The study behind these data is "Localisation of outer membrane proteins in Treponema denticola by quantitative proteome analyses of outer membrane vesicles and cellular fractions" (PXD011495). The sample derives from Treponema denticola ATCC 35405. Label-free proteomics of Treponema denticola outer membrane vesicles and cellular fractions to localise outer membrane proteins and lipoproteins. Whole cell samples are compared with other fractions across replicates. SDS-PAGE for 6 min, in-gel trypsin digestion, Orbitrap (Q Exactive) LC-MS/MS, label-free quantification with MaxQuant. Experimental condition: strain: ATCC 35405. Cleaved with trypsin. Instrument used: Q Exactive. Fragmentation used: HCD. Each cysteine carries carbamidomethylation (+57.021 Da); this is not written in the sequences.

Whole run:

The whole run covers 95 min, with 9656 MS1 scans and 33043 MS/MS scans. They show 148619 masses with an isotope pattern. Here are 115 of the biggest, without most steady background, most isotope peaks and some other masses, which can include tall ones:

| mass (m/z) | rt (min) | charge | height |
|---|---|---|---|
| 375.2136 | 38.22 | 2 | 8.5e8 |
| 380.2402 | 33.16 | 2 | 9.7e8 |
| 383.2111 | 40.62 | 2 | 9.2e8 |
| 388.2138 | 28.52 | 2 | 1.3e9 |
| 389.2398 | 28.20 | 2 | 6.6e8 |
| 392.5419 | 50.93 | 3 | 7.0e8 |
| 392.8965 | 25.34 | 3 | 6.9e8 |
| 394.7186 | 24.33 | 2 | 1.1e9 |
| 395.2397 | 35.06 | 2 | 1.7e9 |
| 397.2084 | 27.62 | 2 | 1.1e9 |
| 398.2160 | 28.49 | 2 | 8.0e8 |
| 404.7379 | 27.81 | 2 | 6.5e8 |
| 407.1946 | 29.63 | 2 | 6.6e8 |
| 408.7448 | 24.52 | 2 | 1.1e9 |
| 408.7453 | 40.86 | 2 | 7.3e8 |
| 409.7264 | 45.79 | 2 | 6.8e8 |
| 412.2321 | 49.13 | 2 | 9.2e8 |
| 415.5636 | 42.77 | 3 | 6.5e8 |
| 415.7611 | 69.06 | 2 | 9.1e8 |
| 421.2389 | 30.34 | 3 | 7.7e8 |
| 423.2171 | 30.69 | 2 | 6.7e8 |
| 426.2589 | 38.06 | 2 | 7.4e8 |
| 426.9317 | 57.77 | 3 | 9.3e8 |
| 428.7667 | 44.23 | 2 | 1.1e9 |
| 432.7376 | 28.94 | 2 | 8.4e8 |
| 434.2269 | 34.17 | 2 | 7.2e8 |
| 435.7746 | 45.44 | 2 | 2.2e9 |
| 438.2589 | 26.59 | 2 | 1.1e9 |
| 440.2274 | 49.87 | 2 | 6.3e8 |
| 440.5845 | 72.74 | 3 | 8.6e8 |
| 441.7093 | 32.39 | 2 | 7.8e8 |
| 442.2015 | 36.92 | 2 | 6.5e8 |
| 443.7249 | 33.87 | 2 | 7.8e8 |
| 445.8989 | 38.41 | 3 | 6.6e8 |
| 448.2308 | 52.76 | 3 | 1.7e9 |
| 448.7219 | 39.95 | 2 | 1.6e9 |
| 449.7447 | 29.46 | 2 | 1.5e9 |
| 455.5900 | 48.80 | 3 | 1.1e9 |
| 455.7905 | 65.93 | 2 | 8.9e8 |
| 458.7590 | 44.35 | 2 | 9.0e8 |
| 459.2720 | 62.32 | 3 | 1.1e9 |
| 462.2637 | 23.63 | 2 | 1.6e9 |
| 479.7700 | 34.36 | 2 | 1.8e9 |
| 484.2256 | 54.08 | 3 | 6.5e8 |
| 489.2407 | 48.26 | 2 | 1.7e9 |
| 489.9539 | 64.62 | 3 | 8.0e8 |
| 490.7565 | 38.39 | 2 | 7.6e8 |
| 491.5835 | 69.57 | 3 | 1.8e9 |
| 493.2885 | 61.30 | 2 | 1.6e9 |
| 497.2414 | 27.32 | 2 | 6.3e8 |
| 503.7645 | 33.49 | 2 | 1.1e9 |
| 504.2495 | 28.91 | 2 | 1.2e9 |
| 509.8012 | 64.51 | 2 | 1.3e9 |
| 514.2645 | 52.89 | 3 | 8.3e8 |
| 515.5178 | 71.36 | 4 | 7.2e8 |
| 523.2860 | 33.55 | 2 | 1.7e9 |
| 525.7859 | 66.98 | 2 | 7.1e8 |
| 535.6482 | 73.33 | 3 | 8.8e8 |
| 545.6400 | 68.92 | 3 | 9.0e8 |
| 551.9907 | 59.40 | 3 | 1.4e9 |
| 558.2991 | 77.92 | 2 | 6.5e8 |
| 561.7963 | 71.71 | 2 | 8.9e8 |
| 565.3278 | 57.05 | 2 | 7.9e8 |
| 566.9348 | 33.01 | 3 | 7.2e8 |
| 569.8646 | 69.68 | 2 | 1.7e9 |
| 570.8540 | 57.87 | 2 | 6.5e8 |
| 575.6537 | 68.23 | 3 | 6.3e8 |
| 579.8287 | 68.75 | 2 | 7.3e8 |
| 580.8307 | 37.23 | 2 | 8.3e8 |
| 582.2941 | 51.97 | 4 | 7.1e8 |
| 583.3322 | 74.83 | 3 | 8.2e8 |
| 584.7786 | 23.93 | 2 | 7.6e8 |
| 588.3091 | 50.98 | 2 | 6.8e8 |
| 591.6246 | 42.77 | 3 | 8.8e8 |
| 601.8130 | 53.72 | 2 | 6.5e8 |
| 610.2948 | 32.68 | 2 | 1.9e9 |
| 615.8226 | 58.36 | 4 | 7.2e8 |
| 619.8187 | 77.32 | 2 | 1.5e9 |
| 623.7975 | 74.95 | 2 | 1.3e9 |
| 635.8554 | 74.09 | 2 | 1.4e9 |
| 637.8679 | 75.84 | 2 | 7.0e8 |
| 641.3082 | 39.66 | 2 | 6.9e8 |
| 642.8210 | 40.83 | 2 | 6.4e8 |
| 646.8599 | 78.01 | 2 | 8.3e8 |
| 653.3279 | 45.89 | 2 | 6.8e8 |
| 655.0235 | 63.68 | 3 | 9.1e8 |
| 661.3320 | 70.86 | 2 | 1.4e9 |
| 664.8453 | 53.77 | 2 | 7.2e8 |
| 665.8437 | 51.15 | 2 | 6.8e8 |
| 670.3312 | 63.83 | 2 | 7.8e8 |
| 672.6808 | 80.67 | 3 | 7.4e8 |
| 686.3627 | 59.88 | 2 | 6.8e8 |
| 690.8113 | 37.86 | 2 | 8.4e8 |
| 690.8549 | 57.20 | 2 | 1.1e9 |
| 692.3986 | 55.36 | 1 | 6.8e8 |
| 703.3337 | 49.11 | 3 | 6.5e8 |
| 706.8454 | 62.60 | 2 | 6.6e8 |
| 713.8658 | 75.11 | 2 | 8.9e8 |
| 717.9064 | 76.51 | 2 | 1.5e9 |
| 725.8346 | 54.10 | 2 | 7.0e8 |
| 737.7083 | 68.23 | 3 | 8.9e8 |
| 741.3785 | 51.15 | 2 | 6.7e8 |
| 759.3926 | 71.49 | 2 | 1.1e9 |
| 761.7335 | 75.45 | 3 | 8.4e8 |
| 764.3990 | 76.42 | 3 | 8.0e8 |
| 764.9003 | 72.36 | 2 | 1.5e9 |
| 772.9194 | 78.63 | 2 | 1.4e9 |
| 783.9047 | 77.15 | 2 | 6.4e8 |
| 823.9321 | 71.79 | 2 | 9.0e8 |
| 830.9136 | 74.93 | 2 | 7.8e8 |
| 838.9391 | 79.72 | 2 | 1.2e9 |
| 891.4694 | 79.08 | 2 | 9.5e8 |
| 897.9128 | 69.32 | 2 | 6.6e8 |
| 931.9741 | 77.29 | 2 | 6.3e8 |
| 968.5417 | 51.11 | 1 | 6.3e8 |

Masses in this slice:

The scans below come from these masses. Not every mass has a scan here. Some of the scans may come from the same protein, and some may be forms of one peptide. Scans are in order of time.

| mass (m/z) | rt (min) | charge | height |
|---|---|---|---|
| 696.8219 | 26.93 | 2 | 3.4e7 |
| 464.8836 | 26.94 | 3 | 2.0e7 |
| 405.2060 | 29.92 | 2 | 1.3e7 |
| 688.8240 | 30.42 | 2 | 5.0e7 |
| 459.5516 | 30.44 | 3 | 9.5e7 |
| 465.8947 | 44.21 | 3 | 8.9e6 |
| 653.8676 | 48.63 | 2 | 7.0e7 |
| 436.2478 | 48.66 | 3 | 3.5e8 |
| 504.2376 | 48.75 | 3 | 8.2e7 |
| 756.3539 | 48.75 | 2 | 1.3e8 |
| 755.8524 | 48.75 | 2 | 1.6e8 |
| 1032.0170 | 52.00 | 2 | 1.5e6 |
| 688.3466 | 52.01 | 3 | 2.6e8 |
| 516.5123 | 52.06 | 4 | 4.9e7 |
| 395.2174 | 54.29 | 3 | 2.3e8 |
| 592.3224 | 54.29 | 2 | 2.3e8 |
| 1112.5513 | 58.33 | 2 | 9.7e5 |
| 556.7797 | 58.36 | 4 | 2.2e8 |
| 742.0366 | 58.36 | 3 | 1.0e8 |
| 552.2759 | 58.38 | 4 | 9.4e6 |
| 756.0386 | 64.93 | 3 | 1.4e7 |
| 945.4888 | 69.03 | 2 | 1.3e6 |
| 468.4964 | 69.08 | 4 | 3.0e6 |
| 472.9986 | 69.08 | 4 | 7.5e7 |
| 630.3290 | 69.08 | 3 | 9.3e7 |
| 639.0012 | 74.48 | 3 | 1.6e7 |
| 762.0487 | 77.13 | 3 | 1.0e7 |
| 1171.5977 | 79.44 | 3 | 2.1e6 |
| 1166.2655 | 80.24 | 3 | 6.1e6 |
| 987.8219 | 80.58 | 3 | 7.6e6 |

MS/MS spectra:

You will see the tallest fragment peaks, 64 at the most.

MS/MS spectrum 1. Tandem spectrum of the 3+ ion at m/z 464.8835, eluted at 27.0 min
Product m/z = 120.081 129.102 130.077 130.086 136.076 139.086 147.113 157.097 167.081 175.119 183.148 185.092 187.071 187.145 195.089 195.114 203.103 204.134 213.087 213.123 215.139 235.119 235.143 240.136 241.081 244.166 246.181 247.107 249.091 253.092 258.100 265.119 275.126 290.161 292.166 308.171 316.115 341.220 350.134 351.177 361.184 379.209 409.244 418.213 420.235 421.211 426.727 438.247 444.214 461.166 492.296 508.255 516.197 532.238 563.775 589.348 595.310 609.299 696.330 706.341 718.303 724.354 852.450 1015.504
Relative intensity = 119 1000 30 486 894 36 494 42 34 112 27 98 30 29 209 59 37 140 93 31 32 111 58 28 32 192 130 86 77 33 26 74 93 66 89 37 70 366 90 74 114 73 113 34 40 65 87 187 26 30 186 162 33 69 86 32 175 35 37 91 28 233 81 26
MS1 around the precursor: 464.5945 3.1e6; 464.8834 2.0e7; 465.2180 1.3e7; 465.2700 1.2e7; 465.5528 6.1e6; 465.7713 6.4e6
Best match: M[+15.9949]TEYKEGEYVK (prob. 99%)
Assignments: y1 (147.11), y2 (246.18), y3 (409.24), y5 (595.31), y6 (724.35), y7 (852.45), y7^2+ (426.73), y8 (1015.50), y8^2+ (508.26), b2 (249.09), y1-H2O (129.10), y1-NH3 (130.09), y6-H2O (706.34), y7-NH3^2+ (418.21), y9-H2O^2+ (563.78), b2-CH4SO (185.09), a3 (350.13), EG internal (187.07), YK internal (292.17), EGE internal (316.12), EYK internal (421.21), imm Y (136.08)

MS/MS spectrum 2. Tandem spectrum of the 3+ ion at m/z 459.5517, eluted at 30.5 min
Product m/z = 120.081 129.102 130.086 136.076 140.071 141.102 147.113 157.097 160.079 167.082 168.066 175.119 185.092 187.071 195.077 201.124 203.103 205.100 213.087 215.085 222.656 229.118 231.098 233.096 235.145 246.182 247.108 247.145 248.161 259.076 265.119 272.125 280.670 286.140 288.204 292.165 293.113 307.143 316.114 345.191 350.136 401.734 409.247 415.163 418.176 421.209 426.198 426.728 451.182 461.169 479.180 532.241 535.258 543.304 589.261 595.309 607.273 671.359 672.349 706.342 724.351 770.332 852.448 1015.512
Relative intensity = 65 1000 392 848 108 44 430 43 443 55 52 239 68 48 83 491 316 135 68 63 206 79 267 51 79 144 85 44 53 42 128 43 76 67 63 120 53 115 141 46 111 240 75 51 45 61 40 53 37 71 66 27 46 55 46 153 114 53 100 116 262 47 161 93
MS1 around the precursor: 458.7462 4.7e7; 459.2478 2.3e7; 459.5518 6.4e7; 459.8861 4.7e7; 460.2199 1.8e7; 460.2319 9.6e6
Relative to scan 1, the neutral mass is about 16.00 Da lighter. The peaks in common include scan 1's y1, y2, y3, y5, y6, y7, y7^2+ and y8. Shifted by that mass: scan 1's b2 to 233.10.
Best match: MTEYKEGEYVK (prob. 99%)
Assignments: y1 (147.11), y2 (246.18), y3 (409.25), y5 (595.31), y6 (724.35), y7 (852.45), y7^2+ (426.73), y8 (1015.51), b2 (233.10), y1-H2O (129.10), y1-NH3 (130.09), y6-H2O (706.34), b2-H2O (215.09), a2 (205.10), EGE internal (316.11), GEY internal (350.14), EYK internal (421.21), EGEY internal (479.18), imm Y (136.08)

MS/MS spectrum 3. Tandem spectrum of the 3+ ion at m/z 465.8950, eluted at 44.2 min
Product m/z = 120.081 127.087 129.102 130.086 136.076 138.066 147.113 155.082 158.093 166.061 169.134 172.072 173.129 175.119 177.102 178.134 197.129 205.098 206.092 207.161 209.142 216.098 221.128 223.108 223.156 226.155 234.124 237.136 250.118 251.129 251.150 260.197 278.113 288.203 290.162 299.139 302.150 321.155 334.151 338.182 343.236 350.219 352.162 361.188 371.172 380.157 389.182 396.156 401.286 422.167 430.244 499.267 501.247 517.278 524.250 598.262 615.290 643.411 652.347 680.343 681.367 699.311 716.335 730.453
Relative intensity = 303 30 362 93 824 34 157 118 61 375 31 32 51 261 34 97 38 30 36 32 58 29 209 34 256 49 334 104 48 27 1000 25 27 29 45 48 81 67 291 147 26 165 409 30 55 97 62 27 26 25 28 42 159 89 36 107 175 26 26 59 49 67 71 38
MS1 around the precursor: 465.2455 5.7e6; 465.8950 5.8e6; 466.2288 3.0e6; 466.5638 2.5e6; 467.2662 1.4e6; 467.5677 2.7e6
Best match: KPGFSYTNYYR (prob. 99%)
Assignments: y1 (175.12), y2 (338.18), y3 (501.25), y3^2+ (251.13), y4 (615.29), y5 (716.34), b2 (226.16), b4 (430.24), b5 (517.28), b6 (680.34), y1-NH3 (158.09), y2-NH3 (321.16), y4-NH3 (598.26), y5-NH3 (699.31), b5-H2O (499.27), a6 (652.35), PGF internal (302.15), PGFS internal (389.18), imm F (120.08), imm Y (136.08)

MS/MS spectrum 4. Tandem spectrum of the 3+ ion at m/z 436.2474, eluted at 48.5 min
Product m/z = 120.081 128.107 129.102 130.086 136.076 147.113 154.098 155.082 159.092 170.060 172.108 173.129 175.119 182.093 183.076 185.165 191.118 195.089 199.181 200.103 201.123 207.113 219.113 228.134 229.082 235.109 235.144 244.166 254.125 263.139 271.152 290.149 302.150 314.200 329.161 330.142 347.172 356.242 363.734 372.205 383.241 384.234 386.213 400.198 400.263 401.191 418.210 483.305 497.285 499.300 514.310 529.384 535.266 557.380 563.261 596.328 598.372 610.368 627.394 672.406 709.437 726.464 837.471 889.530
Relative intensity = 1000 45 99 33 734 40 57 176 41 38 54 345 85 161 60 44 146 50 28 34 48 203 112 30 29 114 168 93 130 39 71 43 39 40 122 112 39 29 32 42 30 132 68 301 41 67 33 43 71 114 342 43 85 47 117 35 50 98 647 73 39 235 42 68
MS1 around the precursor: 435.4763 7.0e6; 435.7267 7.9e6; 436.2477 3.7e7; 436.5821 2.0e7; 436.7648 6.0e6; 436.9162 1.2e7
Best match: QAFAYVLNRPK (prob. 99%)
Assignments: y1 (147.11), y2 (244.17), y3 (400.26), y4 (514.31), y5 (627.39), y5^2+ (314.20), y6 (726.46), y6^2+ (363.73), y7 (889.53), b2 (200.10), b3 (347.17), b4 (418.21), y1-H2O (129.10), y1-NH3 (130.09), y3-NH3 (383.24), y4-NH3 (497.29), y5-NH3 (610.37), y6-NH3 (709.44), b2-H2O (182.09), b2-NH3 (183.08), b3-H2O (329.16), b3-NH3 (330.14), b4-H2O (400.20), b5-H2O (563.26), a2 (172.11), AF-CO internal (191.12), AY-CO internal (207.11), AF internal (219.11), LN internal (228.13), AY internal (235.11), YV-CO internal (235.14), YV internal (263.14), NR internal (271.15), AFA internal (290.15), LNR internal (384.23), VLNR internal (483.31), imm F (120.08), imm Y (136.08)

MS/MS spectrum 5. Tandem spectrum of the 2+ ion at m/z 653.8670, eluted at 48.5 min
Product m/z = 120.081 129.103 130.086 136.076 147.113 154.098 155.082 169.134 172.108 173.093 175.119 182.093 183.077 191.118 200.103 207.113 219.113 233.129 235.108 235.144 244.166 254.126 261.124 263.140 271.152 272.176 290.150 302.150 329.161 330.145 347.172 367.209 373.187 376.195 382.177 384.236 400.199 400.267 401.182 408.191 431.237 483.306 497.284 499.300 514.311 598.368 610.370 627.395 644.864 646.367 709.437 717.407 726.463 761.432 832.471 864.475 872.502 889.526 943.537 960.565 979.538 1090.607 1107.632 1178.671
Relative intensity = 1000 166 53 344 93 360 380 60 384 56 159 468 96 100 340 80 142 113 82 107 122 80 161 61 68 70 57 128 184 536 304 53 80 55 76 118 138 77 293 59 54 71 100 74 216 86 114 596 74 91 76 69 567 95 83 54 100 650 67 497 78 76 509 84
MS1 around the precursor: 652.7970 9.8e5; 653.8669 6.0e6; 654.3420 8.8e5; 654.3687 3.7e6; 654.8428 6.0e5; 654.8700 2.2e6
The same neutral mass as scan 4, in a different charge state and at about the same time. Recurring here: scan 4's b3, y1, y2, y3, y4, y5, y6 and y7.
Best match: QAFAYVLNRPK (prob. 99%)
Assignments: y1 (147.11), y2 (244.17), y3 (400.27), y4 (514.31), y5 (627.40), y6 (726.46), y7 (889.53), y8 (960.57), y9 (1107.63), y10 (1178.67), b2 (200.10), b3 (347.17), y1-H2O (129.10), y1-NH3 (130.09), y4-NH3 (497.28), y5-NH3 (610.37), y6-NH3 (709.44), y7-NH3 (872.50), y8-NH3 (943.54), y9-NH3 (1090.61), b2-H2O (182.09), b2-NH3 (183.08), b3-H2O (329.16), b3-NH3 (330.15), b4-H2O (400.20), b4-NH3 (401.18), a2 (172.11), precursor-H2O^2+ (644.86), AF-CO internal (191.12), AY-CO internal (207.11), AF internal (219.11), AY internal (235.11), YV-CO internal (235.14), YV internal (263.14), NR internal (271.15), AFA internal (290.15), FAY internal (382.18), LNR internal (384.24), VLNR internal (483.31), imm F (120.08), imm Y (136.08)

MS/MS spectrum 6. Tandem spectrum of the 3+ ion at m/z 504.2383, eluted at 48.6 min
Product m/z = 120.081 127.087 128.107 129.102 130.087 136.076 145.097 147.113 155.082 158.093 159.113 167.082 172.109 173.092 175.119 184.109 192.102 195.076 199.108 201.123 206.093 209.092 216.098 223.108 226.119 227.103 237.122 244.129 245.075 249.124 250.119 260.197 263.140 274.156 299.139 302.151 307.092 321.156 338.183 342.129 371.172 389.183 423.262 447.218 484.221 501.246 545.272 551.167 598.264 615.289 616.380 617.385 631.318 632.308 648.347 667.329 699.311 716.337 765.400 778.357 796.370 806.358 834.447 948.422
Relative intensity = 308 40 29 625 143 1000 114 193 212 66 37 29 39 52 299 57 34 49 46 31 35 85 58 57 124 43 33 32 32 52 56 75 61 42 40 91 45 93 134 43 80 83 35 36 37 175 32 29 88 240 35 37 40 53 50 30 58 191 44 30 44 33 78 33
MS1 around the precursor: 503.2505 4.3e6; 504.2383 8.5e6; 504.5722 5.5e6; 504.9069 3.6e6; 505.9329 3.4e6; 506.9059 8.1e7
Against scan 3, the neutral mass is about 115.03 Da heavier. Recurring here: that scan's y1, y2, y3, y4 and y5. Moved by the same mass: that scan's b4 to 545.27 (b5 here), b5 to 632.31 (b6 here).
Best match: DKPGFSYTNYYR (prob. 98%)
Assignments: y1 (175.12), y2 (338.18), y3 (501.25), y4 (615.29), y5 (716.34), b2 (244.13), b5 (545.27), b6 (632.31), y1-NH3 (158.09), y2-NH3 (321.16), y3-NH3 (484.22), y4-NH3 (598.26), y5-NH3 (699.31), y7-H2O (948.42), b2-H2O (226.12), b2-NH3 (227.10), b7-H2O^2+ (389.18), PG-CO internal (127.09), PG internal (155.08), TN internal (216.10), PGF internal (302.15), imm F (120.08), imm Y (136.08)

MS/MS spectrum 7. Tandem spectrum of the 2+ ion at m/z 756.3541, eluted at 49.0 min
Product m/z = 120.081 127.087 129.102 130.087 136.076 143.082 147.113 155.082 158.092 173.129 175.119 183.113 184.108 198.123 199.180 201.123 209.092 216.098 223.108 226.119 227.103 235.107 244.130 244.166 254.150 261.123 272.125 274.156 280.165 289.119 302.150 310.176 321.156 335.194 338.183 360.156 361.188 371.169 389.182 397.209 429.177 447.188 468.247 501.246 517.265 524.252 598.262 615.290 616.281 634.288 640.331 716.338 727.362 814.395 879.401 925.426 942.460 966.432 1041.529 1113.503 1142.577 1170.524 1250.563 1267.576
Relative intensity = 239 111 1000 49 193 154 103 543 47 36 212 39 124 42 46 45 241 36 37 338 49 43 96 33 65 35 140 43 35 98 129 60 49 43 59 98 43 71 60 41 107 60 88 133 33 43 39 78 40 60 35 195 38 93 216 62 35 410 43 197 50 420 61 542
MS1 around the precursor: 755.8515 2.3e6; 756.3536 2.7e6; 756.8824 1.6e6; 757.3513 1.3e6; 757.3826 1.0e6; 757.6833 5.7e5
Best match: DKPGFSYTNYYR selected as M+1 (prob. 99%)
Assignments: y1 (175.12), y2 (338.18), y3 (501.25), y4 (615.29), y5 (716.34), y6 (879.40), y7 (966.43), y8 (1113.50), y9 (1170.52), y10 (1267.58), y10^2+ (634.29), b2 (244.13), y1-NH3 (158.09), y2-NH3 (321.16), y4-NH3 (598.26), b2-H2O (226.12), b2-NH3 (227.10), b7-H2O^2+ (389.18), PG-CO internal (127.09), PG internal (155.08), TN internal (216.10), FS internal (235.11), PGF internal (302.15), imm F (120.08), imm Y (136.08)

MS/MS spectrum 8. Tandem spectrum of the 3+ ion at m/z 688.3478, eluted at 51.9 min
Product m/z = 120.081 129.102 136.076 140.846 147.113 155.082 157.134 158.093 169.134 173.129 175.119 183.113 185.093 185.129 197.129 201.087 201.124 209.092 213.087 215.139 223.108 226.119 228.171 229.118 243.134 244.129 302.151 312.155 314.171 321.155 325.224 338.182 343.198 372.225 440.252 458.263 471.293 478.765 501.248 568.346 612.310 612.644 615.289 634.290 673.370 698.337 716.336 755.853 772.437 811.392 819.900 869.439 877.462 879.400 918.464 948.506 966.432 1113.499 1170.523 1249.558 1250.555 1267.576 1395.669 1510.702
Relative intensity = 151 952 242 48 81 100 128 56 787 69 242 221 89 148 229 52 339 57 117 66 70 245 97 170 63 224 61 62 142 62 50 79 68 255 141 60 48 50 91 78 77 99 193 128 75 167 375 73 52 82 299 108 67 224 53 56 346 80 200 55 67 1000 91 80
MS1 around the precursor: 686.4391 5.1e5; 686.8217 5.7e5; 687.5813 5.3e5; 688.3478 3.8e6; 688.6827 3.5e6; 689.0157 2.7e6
Relative to scan 6, the neutral mass is about 552.33 Da heavier. Recurring here: scan 6's y1, y2, y3, y4 and y5.
Best match: IDPVKDKPGFSYTNYYR (prob. 99%)
Assignments: y1 (175.12), y2 (338.18), y3 (501.25), y4 (615.29), y5 (716.34), y6 (879.40), y7 (966.43), y8 (1113.50), y9 (1170.52), y10 (1267.58), y10^2+ (634.29), y11 (1395.67), y11^2+ (698.34), y12 (1510.70), y12^2+ (755.85), y13^2+ (819.90), y14^2+ (869.44), y15^3+ (612.31), b2 (229.12), y1-NH3 (158.09), y2-NH3 (321.16), y10-H2O (1249.56), y10-NH3 (1250.56), y13-NH3^2+ (811.39), a2 (201.12), PG internal (155.08), PV-CO internal (169.13), DP-CO internal (185.09), PV internal (197.13), DP internal (213.09), VK internal (228.17), KD internal (244.13), PGF internal (302.15), DPV internal (312.16), PVK internal (325.22), VKD internal (343.20), KDK internal (372.23), DPVK internal (440.25), VKDK internal (471.29), PVKDK internal (568.35), imm F (120.08), imm Y (136.08), y15^3+ iso1 (612.64)

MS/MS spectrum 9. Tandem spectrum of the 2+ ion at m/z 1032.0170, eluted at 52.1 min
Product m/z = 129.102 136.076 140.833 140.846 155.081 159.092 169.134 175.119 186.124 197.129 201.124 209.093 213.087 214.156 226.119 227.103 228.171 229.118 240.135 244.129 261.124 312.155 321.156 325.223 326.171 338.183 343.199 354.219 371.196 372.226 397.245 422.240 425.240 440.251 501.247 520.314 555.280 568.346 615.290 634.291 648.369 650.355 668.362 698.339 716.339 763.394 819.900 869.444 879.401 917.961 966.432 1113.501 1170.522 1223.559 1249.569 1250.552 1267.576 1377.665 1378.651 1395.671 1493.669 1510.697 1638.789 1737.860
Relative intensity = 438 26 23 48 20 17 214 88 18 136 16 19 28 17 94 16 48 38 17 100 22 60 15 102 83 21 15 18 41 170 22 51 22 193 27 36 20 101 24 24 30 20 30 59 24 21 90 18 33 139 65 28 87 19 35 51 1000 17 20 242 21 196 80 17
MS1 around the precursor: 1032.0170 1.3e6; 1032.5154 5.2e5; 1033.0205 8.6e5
Same neutral mass as scan 8, in a different charge state and at about the same time. The peaks in common include scan 8's y8, y9, y10, y10^2+, y11, y11^2+, y12 and y13^2+.
Best match: IDPVKDKPGFSYTNYYR (prob. 99%)
Assignments: y1 (175.12), y2 (338.18), y3 (501.25), y4 (615.29), y5 (716.34), y6 (879.40), y7 (966.43), y8 (1113.50), y9 (1170.52), y10 (1267.58), y10^2+ (634.29), y11 (1395.67), y11^2+ (698.34), y12 (1510.70), y13 (1638.79), y13^2+ (819.90), y14 (1737.86), y15^2+ (917.96), b2 (229.12), b3 (326.17), b4 (425.24), b6 (668.36), y2-NH3 (321.16), y10-H2O (1249.57), y10-NH3 (1250.55), y11-H2O (1377.67), y11-NH3 (1378.65), y12-NH3 (1493.67), b6-H2O (650.36), a2 (201.12), a4 (397.25), PG internal (155.08), PV-CO internal (169.13), PV internal (197.13), DP internal (213.09), VK internal (228.17), KD internal (244.13), DPV internal (312.16), PVK internal (325.22), VKD internal (343.20), KDK internal (372.23), DPVK internal (440.25), PVKDK internal (568.35), imm Y (136.08)

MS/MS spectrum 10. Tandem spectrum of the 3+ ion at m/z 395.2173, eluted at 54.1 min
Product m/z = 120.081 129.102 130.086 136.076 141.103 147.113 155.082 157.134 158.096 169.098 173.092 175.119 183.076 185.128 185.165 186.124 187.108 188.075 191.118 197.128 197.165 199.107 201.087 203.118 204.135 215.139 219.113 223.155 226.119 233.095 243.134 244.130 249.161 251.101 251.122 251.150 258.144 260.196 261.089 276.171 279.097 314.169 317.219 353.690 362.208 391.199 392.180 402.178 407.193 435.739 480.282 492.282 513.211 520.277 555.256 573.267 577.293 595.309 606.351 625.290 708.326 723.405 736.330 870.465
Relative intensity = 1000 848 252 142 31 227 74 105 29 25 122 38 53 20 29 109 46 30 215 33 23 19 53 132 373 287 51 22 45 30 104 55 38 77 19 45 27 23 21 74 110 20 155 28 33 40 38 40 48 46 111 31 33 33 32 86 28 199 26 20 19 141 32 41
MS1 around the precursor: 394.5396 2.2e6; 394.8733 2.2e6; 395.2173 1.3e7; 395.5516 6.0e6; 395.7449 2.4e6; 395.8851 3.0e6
Best match: LEAFKDYLGK (prob. 99%)
Assignments: y1 (147.11), y2 (204.14), y3 (317.22), y4 (480.28), y5 (595.31), y6 (723.41), y6^2+ (362.21), y7 (870.47), y7^2+ (435.74), b2 (243.13), b3 (314.17), y1-H2O (129.10), y1-NH3 (130.09), y2-H2O (186.12), y2-NH3 (187.11), y5-H2O (577.29), y6-NH3^2+ (353.69), a2 (215.14), EA-CO internal (173.09), EA-H2O internal (183.08), AF-CO internal (191.12), EA internal (201.09), AF internal (219.11), KD internal (244.13), DY-CO internal (251.10), FK internal (276.17), DY internal (279.10), FKD internal (391.20), DYL internal (392.18), KDY internal (407.19), KDYL internal (520.28), imm F (120.08), imm Y (136.08)

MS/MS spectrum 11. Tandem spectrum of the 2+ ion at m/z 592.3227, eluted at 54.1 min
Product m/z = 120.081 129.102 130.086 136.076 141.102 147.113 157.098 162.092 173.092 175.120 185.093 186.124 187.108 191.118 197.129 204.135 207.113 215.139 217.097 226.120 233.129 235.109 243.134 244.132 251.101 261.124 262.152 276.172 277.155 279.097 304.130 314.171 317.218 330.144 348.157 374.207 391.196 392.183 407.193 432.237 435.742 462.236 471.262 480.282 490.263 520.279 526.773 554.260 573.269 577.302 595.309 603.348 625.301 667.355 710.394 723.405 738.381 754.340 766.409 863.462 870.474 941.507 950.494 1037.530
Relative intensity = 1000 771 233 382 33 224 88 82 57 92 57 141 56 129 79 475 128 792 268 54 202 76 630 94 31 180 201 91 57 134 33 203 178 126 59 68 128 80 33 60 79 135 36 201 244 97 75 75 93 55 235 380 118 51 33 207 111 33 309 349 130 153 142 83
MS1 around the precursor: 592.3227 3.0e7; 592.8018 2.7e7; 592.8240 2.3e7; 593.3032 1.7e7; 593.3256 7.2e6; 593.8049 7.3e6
The same neutral mass as scan 10, in a different charge state and at about the same time. Recurring here: that scan's y1, y2, y3, y4, y5, y6, y7 and y7^2+.
Best match: LEAFKDYLGK (prob. 99%)
Assignments: y1 (147.11), y2 (204.14), y3 (317.22), y4 (480.28), y5 (595.31), y6 (723.41), y7 (870.47), y7^2+ (435.74), y8 (941.51), y8^2+ (471.26), b2 (243.13), b3 (314.17), b9 (1037.53), y1-H2O (129.10), y1-NH3 (130.09), y2-H2O (186.12), y2-NH3 (187.11), y5-H2O (577.30), y9-H2O^2+ (526.77), a2 (215.14), KD internal (244.13), DY-CO internal (251.10), FK internal (276.17), YL internal (277.16), DY internal (279.10), EAF-H2O internal (330.14), EAF internal (348.16), DYL internal (392.18), KDY internal (407.19), AFKD internal (462.24), KDYL internal (520.28), FKDY internal (554.26), imm F (120.08), imm Y (136.08)
Looks chimeric with: FSSPYLVESR/2 at m/z 592.80, with y1 (175.12), b2 (235.11), y2 (262.15), y3 (391.20), y4 (490.26), y5 (603.35), y6 (766.41), y7 (863.46), y8 (950.49)

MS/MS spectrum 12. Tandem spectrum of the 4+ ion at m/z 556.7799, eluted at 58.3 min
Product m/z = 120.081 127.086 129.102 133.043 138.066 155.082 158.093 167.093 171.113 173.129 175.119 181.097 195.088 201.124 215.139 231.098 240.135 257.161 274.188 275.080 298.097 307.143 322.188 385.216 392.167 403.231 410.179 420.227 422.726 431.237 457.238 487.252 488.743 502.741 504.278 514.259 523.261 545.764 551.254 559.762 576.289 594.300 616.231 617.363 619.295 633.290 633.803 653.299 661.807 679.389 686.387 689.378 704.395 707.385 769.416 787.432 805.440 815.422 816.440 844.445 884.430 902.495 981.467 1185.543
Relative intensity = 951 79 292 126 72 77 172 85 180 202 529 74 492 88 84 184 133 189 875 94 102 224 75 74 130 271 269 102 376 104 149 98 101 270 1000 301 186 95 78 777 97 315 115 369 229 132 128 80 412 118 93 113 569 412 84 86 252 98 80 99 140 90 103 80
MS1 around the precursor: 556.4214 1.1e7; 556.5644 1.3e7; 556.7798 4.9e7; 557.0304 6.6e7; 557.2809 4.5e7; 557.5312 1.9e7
Best match: HGGGTIALHCNFGPTSLTEVR (prob. 99%)
Assignments: y1 (175.12), y2 (274.19), y3 (403.23), y4 (504.28), y5 (617.36), y6 (704.40), y7 (805.44), y8 (902.50), b2 (195.09), b5 (410.18), b6 (523.26), b7 (594.30), b8 (707.39), b9 (844.45), b9^2+ (422.73), b10^2+ (502.74), b11^2+ (559.76), b13^2+ (661.81), y1-NH3 (158.09), y2-NH3 (257.16), y3-H2O (385.22), y4-NH3 (487.25), y6-H2O (686.39), y7-H2O (787.43), b5-H2O (392.17), b7-H2O (576.29), b8-H2O (689.38), b11-NH3^2+ (551.25), b13-NH3^2+ (653.30), a2 (167.09), a8 (679.39), GP-CO internal (127.09), GP internal (155.08), SL-CO internal (173.13), SL internal (201.12), TI internal (215.14), TE internal (231.10), CN internal (275.08), HC internal (298.10), ALH internal (322.19), imm F (120.08), imm C(cam) (133.04)

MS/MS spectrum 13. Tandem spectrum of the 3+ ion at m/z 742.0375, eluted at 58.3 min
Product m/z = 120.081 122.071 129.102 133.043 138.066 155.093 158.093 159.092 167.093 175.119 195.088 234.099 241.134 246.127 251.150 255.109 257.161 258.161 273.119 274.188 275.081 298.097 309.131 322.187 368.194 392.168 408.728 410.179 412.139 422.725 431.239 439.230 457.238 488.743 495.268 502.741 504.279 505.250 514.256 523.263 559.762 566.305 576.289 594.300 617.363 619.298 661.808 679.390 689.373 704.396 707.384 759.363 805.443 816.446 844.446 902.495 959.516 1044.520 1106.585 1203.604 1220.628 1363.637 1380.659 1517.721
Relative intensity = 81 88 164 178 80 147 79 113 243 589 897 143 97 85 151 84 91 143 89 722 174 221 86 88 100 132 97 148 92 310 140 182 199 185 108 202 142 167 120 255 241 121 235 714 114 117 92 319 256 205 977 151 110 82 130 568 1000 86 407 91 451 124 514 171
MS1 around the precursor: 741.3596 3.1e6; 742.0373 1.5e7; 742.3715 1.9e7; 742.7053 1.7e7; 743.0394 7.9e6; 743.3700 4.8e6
Same neutral mass as scan 12, at another charge and at about the same time. Shared peaks include scan 12's b13^2+, y1, y2, y4, y5, y6, y7 and y8.
Best match: HGGGTIALHCNFGPTSLTEVR (prob. 99%)
Assignments: y1 (175.12), y2 (274.19), y4 (504.28), y5 (617.36), y6 (704.40), y7 (805.44), y8 (902.50), y9 (959.52), y10 (1106.59), y11 (1220.63), y12 (1380.66), y13 (1517.72), y13^2+ (759.36), b2 (195.09), b4 (309.13), b5 (410.18), b6 (523.26), b7 (594.30), b8 (707.38), b9 (844.45), b9^2+ (422.73), b10^2+ (502.74), b11^2+ (559.76), b13^2+ (661.81), y1-NH3 (158.09), y2-NH3 (257.16), y11-NH3 (1203.60), y12-NH3 (1363.64), b3-H2O (234.10), b5-H2O (392.17), b6-H2O (505.25), b7-H2O (576.29), b8-H2O (689.37), a2 (167.09), a6 (495.27), a7 (566.31), a8 (679.39), a9 (816.45), LH internal (251.15), GGGT internal (273.12), CN internal (275.08), HC internal (298.10), ALH internal (322.19), HCN internal (412.14), imm F (120.08), imm C(cam) (133.04)

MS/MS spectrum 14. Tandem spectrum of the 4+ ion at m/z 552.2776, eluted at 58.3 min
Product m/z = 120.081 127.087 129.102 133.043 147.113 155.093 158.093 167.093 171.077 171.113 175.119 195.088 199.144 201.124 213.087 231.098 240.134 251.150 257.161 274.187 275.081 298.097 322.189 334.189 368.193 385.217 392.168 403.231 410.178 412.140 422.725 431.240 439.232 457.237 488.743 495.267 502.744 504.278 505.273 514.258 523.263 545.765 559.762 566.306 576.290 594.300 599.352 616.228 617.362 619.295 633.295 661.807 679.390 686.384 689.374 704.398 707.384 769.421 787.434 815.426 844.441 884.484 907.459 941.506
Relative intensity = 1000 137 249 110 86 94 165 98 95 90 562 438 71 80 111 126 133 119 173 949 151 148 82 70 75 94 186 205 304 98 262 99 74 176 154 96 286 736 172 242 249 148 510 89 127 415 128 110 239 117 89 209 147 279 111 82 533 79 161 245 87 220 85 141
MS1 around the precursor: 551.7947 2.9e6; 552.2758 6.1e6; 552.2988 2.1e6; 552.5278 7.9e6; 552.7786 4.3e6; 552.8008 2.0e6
Best match: HGGGTIALHCNFGPT[-18.0106]SLTEVR (prob. 45%); else HGGGTIALHCNFGPTS[-18.0106]LTEVR (prob. 45%)
Assignments (first sequence): y1 (175.12), y2 (274.19), y3 (403.23), y4 (504.28), y5 (617.36), y6 (704.40), y7 (787.43), y8 (884.48), y9 (941.51), b2 (195.09), b5 (410.18), b6 (523.26), b7 (594.30), b8 (707.38), b9 (844.44), b9^2+ (422.73), b10^2+ (502.74), b11^2+ (559.76), b12^2+ (633.30), b13^2+ (661.81), y1-NH3 (158.09), y2-NH3 (257.16), y3-H2O (385.22), y5-H2O (599.35), y6-H2O (686.38), y7-H2O (769.42), b5-H2O (392.17), b7-H2O (576.29), b8-H2O (689.37), a2 (167.09), a6 (495.27), a7 (566.31), a8 (679.39), T[-18.0106]S internal (171.08), SL internal (201.12), TE-H2O internal (213.09), TE internal (231.10), LH internal (251.15), CN internal (275.08), HC internal (298.10), ALH internal (322.19), HCN internal (412.14), imm F (120.08), imm C(cam) (133.04)

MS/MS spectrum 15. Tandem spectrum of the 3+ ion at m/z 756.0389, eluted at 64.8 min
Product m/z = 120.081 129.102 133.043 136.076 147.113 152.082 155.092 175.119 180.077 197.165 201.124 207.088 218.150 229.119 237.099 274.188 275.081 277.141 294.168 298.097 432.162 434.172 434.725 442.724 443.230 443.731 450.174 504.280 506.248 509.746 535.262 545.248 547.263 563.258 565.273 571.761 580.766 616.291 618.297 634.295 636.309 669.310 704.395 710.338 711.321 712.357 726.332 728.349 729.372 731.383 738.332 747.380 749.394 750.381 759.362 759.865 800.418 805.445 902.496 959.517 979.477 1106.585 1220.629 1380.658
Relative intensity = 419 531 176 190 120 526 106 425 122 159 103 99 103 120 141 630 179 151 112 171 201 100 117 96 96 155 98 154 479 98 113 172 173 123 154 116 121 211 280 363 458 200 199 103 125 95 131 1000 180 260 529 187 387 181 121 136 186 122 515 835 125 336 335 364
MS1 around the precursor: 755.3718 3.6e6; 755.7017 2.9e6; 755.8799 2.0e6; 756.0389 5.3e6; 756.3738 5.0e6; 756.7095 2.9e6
Compared with scan 13, the neutral mass is about 42.00 Da heavier. Shared peaks include that scan's y6, y7, y8, y9, y10, y11, y12 and y13^2+. Moved by the same mass, divided by the ion's charge: scan 13's b2 to 237.10, b6 to 565.27, b7 to 636.31, b8 to 749.39, b9^2+ to 443.73.
Best match: [+42.0106]-HGGGTIALHCNFGPTSLTEVR (prob. 85%)
Assignments: y1 (175.12), y2 (274.19), y4 (504.28), y6 (704.40), y7 (805.45), y8 (902.50), y9 (959.52), y10 (1106.59), y11 (1220.63), y12 (1380.66), y13^2+ (759.36), b1 (180.08), b2 (237.10), b6 (565.27), b7 (636.31), b8 (749.39), b9^2+ (443.73), b11^2+ (580.77), b6-H2O (547.26), b7-H2O (618.30), b8-H2O (731.38), b9-H2O^2+ (434.73), b11-H2O^2+ (571.76), a1 (152.08), SL internal (201.12), EV internal (229.12), CN internal (275.08), HC internal (298.10), imm F (120.08), imm C(cam) (133.04), y13^2+ iso1 (759.87)

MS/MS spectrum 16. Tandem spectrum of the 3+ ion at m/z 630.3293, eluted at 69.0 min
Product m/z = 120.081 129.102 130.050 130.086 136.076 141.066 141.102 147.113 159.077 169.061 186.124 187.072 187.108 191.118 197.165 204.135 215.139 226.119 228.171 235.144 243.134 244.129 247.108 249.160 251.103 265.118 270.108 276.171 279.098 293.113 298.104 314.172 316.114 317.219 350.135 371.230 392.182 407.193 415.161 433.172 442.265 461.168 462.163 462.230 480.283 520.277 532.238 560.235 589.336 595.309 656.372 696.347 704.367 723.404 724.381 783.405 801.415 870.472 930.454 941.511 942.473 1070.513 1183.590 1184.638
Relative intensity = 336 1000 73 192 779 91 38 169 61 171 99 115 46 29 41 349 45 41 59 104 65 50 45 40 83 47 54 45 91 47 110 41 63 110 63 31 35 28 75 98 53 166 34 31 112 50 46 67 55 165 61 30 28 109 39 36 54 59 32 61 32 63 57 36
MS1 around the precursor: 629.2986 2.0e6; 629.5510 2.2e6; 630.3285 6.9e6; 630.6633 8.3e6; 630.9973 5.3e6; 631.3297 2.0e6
Against scan 11, the neutral mass is about 705.34 Da heavier. The peaks in common include scan 11's y1, y2, y3, y4, y5, y6, y7 and y8.
Best match: EGEYVKLEAFKDYLGK (prob. 99%)
Assignments: y1 (147.11), y2 (204.14), y3 (317.22), y4 (480.28), y5 (595.31), y6 (723.40), y7 (870.47), y8 (941.51), y11^2+ (656.37), b2 (187.07), b3 (316.11), y1-H2O (129.10), y1-NH3 (130.09), y2-H2O (186.12), y2-NH3 (187.11), b2-H2O (169.06), b3-H2O (298.10), b4-H2O (461.17), b5-H2O (560.24), b7-H2O (801.42), b8-H2O (930.45), b12-H2O^2+ (696.35), a2 (159.08), LE-CO internal (215.14), VK internal (228.17), LE internal (243.13), KD internal (244.13), DY-CO internal (251.10), EY-CO internal (265.12), FK internal (276.17), DY internal (279.10), EY internal (293.11), LEA internal (314.17), GEY internal (350.14), KLE internal (371.23), EYV internal (392.18), KDY internal (407.19), KLEA internal (442.27), EYVK internal (520.28), imm F (120.08), imm Y (136.08)

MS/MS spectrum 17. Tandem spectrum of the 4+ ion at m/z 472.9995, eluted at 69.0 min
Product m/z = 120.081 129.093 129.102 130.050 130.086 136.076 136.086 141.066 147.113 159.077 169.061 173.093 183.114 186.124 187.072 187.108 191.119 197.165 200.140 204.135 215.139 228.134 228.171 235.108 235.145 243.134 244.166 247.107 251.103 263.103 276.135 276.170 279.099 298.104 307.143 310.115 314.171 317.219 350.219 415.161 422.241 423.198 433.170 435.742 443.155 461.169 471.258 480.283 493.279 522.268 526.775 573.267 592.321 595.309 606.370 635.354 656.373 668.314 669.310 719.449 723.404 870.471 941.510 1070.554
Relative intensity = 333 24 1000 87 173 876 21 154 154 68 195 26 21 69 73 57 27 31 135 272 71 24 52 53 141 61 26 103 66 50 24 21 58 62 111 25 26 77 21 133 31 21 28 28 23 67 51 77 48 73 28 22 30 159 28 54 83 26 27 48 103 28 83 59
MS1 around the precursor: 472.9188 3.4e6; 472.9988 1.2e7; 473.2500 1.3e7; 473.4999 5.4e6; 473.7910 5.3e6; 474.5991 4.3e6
The same neutral mass as scan 16, in a different charge state and at about the same time. Recurring here: scan 16's y2, y3, y4, y5, y6, y7, y8 and y11^2+.
Best match: EGEYVKLEAFKDYLGK (prob. 99%)
Assignments: y1 (147.11), y2 (204.14), y3 (317.22), y4 (480.28), y5 (595.31), y6 (723.40), y7 (870.47), y7^2+ (435.74), y8 (941.51), y8^2+ (471.26), y9 (1070.55), y10^2+ (592.32), y11^2+ (656.37), b2 (187.07), y1-H2O (129.10), y1-NH3 (130.09), y2-H2O (186.12), y2-NH3 (187.11), y9-H2O^2+ (526.78), b2-H2O (169.06), b3-H2O (298.10), b4-H2O (461.17), a2 (159.08), LE-CO internal (215.14), VK internal (228.17), LE internal (243.13), DY-CO internal (251.10), FK internal (276.17), DY internal (279.10), LEA internal (314.17), imm F (120.08), imm Y (136.08)

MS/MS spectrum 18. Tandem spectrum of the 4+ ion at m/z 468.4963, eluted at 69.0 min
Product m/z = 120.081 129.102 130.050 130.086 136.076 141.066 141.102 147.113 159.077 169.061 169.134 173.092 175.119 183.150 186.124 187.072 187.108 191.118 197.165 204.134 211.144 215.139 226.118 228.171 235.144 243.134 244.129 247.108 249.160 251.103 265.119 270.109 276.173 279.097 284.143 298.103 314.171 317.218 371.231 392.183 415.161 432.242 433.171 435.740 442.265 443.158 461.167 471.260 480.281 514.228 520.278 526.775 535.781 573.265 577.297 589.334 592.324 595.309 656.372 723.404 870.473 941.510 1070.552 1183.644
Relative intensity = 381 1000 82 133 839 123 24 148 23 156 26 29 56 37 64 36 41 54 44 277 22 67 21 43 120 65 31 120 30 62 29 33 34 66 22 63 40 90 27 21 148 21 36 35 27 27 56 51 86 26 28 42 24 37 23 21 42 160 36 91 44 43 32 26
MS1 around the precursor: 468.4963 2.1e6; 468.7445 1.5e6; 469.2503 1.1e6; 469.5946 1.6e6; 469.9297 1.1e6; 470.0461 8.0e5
Relative to scan 16, the neutral mass is about 18.01 Da lighter. Shared peaks include scan 16's y2, y3, y4, y5, y6, y7, y8 and y11^2+. Moved by the same mass: scan 16's b3 to 298.10.
Best match: EGE[-18.0106]YVKLEAFKDYLGK (prob. 80%); else E[-18.0106]GEYVKLEAFKDYLGK (prob. 5%)
Assignments (first sequence): y1 (147.11), y2 (204.13), y3 (317.22), y4 (480.28), y5 (595.31), y6 (723.40), y7 (870.47), y7^2+ (435.74), y8 (941.51), y8^2+ (471.26), y9 (1070.55), y9^2+ (535.78), y10 (1183.64), y10^2+ (592.32), y11^2+ (656.37), b2 (187.07), b3 (298.10), b4 (461.17), y1-H2O (129.10), y1-NH3 (130.09), y2-H2O (186.12), y2-NH3 (187.11), y5-H2O (577.30), y9-H2O^2+ (526.78), b2-H2O (169.06), b4-H2O (443.16), a2 (159.08), a3 (270.11), a4 (433.17), LE-CO internal (215.14), VK internal (228.17), LE internal (243.13), KD internal (244.13), DY-CO internal (251.10), FK internal (276.17), DY internal (279.10), LEA internal (314.17), KLE internal (371.23), DYL internal (392.18), KLEA internal (442.27), KDYL internal (520.28), imm F (120.08), imm Y (136.08)

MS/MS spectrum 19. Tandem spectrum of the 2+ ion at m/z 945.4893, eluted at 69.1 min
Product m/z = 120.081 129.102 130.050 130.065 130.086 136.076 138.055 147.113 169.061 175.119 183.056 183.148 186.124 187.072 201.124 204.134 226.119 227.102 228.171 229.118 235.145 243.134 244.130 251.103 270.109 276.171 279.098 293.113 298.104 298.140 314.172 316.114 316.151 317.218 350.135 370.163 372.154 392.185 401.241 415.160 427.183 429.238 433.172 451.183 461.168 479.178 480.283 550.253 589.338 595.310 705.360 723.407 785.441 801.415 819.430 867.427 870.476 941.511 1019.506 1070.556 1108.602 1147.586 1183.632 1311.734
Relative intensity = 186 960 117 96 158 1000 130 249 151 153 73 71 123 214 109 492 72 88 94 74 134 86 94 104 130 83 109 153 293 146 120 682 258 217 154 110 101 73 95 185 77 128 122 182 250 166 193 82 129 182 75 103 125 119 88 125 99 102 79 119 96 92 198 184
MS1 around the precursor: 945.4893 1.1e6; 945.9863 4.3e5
Best match: EGEYVKLEAFKDYLGK selected as M+1 (prob. 99%)
Assignments: y1 (147.11), y2 (204.13), y3 (317.22), y4 (480.28), y5 (595.31), y6 (723.41), y7 (870.48), y8 (941.51), y9 (1070.56), y10 (1183.63), y11 (1311.73), b2 (187.07), b3 (316.11), b4 (479.18), b7 (819.43), b9 (1019.51), y1-H2O (129.10), y1-NH3 (130.09), y2-H2O (186.12), b2-H2O (169.06), b3-H2O (298.10), b4-H2O (461.17), b7-H2O (801.42), a4 (451.18), VK internal (228.17), LE internal (243.13), KD internal (244.13), DY-CO internal (251.10), FK internal (276.17), DY internal (279.10), EY internal (293.11), LEA internal (314.17), GEY internal (350.14), EYV internal (392.19), imm F (120.08), imm Y (136.08)

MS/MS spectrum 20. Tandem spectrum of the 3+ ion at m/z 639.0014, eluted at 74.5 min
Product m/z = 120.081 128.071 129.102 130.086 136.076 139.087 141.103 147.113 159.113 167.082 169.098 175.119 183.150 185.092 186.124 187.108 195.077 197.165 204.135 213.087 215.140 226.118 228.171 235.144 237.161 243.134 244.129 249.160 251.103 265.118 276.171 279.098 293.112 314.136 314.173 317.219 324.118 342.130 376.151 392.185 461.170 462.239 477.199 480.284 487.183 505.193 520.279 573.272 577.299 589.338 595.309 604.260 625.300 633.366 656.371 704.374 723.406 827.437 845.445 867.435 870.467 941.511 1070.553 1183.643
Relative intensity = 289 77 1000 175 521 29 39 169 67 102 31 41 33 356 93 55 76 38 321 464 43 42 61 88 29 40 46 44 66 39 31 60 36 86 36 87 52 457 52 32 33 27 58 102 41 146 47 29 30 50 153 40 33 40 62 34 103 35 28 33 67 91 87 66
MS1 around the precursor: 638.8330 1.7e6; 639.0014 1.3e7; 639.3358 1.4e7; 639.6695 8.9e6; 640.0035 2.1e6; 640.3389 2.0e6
Against scan 17, the neutral mass is about 26.01 Da heavier. Recurring here: scan 17's y3, y4, y5, y6, y7, y8, y9 and y11^2+. Moved by the same mass: that scan's b2 to 213.09.
Best match: [+26.0157]-EGEYVKLEAFKDYLGK (prob. 90%)
Assignments: y1 (147.11), y2 (204.14), y3 (317.22), y3^2+ (159.11), y4 (480.28), y5 (595.31), y6 (723.41), y7 (870.47), y8 (941.51), y9 (1070.55), y10 (1183.64), y11^2+ (656.37), b2 (213.09), b3 (342.13), b4 (505.19), b5 (604.26), b7 (845.45), y1-H2O (129.10), y1-NH3 (130.09), y2-H2O (186.12), y2-NH3 (187.11), y5-H2O (577.30), b2-H2O (195.08), b3-H2O (324.12), b4-H2O (487.18), b7-H2O (827.44), a1 (128.07), a2 (185.09), a3 (314.14), a4 (477.20), LE-CO internal (215.14), VK internal (228.17), LE internal (243.13), KD internal (244.13), DY-CO internal (251.10), EY-CO internal (265.12), FK internal (276.17), DY internal (279.10), EY internal (293.11), LEA internal (314.17), EYV internal (392.19), EYVK internal (520.28), imm F (120.08), imm Y (136.08)

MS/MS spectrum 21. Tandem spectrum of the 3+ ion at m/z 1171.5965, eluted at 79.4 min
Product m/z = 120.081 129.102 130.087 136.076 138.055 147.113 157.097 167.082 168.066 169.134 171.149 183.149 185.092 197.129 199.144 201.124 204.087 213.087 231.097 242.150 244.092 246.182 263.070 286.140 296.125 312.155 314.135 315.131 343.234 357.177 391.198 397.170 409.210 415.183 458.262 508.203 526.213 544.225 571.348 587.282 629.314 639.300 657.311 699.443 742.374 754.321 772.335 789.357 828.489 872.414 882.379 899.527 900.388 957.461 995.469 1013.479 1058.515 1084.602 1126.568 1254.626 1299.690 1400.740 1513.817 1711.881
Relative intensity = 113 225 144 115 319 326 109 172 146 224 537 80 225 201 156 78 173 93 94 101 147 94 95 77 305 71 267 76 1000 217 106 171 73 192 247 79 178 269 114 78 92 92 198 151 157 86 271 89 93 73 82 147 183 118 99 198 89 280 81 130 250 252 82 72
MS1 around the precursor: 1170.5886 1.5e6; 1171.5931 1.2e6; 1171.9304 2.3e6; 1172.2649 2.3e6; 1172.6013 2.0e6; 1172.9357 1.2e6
Best match: VVPSETELDQLLQGEVDM[+15.9949]LTSQGQAEKIDPVK (prob. 90%)
Assignments: y1 (147.11), y2 (246.18), y3 (343.23), y4 (458.26), y5 (571.35), y6 (699.44), y7 (828.49), y8 (899.53), y10 (1084.60), y12 (1299.69), y13 (1400.74), y14 (1513.82), b2 (199.14), y1-H2O (129.10), y1-NH3 (130.09), y16-CH4SO (1711.88), a2 (171.15), GEV internal (286.14), PSE-H2O internal (296.13), DPV internal (312.16), PSE internal (314.14), QGE internal (315.13), LDQ internal (357.18), PSET internal (415.18), PSETE internal (544.23), PSETEL internal (657.31)

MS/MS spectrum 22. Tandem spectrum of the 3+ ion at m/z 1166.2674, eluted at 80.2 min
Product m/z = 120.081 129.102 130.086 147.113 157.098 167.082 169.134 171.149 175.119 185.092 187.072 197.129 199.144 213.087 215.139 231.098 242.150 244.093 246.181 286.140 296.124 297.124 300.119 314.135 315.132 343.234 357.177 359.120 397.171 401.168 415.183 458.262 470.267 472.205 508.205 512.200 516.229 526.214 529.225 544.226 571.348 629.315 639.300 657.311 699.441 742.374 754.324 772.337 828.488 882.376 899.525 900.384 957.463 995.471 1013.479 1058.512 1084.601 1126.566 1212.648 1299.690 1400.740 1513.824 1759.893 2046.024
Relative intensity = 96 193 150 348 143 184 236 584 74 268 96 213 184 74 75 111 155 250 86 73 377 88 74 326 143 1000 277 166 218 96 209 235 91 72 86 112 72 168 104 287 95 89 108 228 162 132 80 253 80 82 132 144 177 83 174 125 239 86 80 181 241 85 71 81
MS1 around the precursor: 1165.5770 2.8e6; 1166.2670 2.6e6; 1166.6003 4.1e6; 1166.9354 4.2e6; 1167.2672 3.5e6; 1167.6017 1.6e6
Compared with scan 21, this peptide measures about 15.99 Da lighter. The peaks in common include scan 21's y5, y6, y7, y8, y10, y12, y13 and y14.
Best match: VVPSETELDQLLQGEVDMLTSQGQAEKIDPVK (prob. 99%)
Assignments: y1 (147.11), y2 (246.18), y3 (343.23), y4 (458.26), y5 (571.35), y6 (699.44), y7 (828.49), y8 (899.53), y10 (1084.60), y12 (1299.69), y13 (1400.74), y14 (1513.82), y16 (1759.89), b2 (199.14), y1-H2O (129.10), y1-NH3 (130.09), a2 (171.15), GEV internal (286.14), PSE-H2O internal (296.12), PSE internal (314.14), QGE internal (315.13), LDQ internal (357.18), GEVD internal (401.17), PSET internal (415.18), PSETE internal (544.23), PSETEL internal (657.31)

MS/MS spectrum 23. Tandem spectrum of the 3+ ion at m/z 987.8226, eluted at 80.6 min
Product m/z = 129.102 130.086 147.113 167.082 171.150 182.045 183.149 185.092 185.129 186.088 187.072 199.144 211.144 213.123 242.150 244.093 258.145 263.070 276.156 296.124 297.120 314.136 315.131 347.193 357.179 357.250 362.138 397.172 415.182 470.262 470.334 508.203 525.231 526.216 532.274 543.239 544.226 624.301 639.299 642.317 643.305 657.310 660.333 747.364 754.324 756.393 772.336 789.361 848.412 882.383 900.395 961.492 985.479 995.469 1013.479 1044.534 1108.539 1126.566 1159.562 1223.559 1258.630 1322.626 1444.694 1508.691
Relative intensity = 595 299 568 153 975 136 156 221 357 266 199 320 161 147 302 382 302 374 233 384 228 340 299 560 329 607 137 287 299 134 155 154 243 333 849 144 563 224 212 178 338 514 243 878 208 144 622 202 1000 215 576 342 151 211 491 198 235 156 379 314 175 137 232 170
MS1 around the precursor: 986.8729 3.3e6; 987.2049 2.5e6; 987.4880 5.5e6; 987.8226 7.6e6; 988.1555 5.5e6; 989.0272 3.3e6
Best match: VVPSETELDQLLQGEVDM[+15.9949]LTSQGQAEK selected as M+1 (prob. 98%)
Assignments: y1 (147.11), y2 (276.16), y3 (347.19), y5 (532.27), y6 (660.33), y7 (747.36), y8 (848.41), y9 (961.49), y10 (1108.54), y11 (1223.56), y12 (1322.63), y14 (1508.69), b2 (199.14), y1-H2O (129.10), y1-NH3 (130.09), y2-H2O (258.15), y6-H2O (642.32), y6-NH3 (643.31), y10-CH4SO (1044.53), y11-CH4SO (1159.56), y12-CH4SO (1258.63), y14-CH4SO (1444.69), a2 (171.15), PSE-H2O internal (296.12), QGE-H2O internal (297.12), PSE internal (314.14), QGE internal (315.13), LDQ internal (357.18), VDM[+15.9949] internal (362.14), PSET internal (415.18), LDQL internal (470.26), PSETE internal (544.23), PSETEL internal (657.31)

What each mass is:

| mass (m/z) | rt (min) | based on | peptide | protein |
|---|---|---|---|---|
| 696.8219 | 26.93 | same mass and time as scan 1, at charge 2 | M[+15.9949]TEYKEGEYVK | oppA |
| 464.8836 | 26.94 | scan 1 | M[+15.9949]TEYKEGEYVK | oppA |
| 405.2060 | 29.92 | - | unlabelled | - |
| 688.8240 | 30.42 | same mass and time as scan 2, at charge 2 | MTEYKEGEYVK | oppA |
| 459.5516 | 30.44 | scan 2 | MTEYKEGEYVK | oppA |
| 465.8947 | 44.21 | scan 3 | KPGFSYTNYYR | oppA |
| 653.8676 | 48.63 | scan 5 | QAFAYVLNRPK | oppA |
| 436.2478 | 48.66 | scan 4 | QAFAYVLNRPK | oppA |
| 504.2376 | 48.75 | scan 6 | DKPGFSYTNYYR | oppA |
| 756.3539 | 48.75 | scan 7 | DKPGFSYTNYYR selected as M+1 | oppA |
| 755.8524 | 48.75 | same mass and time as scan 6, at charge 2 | DKPGFSYTNYYR | oppA |
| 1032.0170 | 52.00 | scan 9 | IDPVKDKPGFSYTNYYR | oppA |
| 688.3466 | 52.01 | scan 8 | IDPVKDKPGFSYTNYYR | oppA |
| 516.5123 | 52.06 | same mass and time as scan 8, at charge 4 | IDPVKDKPGFSYTNYYR | oppA |
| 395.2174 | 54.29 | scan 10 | LEAFKDYLGK | oppA |
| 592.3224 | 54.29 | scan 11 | LEAFKDYLGK | oppA |
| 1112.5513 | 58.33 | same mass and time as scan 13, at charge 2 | HGGGTIALHCNFGPTSLTEVR | oppA |
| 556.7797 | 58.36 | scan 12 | HGGGTIALHCNFGPTSLTEVR | oppA |
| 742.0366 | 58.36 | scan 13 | HGGGTIALHCNFGPTSLTEVR | oppA |
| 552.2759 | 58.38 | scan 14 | HGGGTIALHCNFGPT[-18.0106]SLTEVR (site uncertain) | oppA |
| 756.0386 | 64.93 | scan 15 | [+42.0106]-HGGGTIALHCNFGPTSLTEVR | oppA |
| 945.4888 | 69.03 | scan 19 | EGEYVKLEAFKDYLGK selected as M+1 | oppA |
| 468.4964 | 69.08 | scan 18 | EGE[-18.0106]YVKLEAFKDYLGK (site uncertain) | oppA |
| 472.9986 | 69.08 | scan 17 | EGEYVKLEAFKDYLGK | oppA |
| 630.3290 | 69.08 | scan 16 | EGEYVKLEAFKDYLGK | oppA |
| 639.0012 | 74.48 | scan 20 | [+26.0157]-EGEYVKLEAFKDYLGK | oppA |
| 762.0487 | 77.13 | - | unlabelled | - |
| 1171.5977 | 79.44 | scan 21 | VVPSETELDQLLQGEVDM[+15.9949]LTSQGQAEKIDPVK | oppA |
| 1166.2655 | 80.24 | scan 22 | VVPSETELDQLLQGEVDMLTSQGQAEKIDPVK | oppA |
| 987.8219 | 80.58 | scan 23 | VVPSETELDQLLQGEVDM[+15.9949]LTSQGQAEK selected as M+1 | oppA |

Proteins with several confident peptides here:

- Scans 1, 2, 3, 4, 5, 6, 7, 8, 9, 10, 11, 12, 13, 14, 15, 16, 17, 18, 19, 20, 21, 22 and 23: 10 peptides of Peptide ABC transporter, peptide-binding protein OppA (oppA, Q73NT1). These scans cover residues 210-230 and 241-316 of its 591 residues.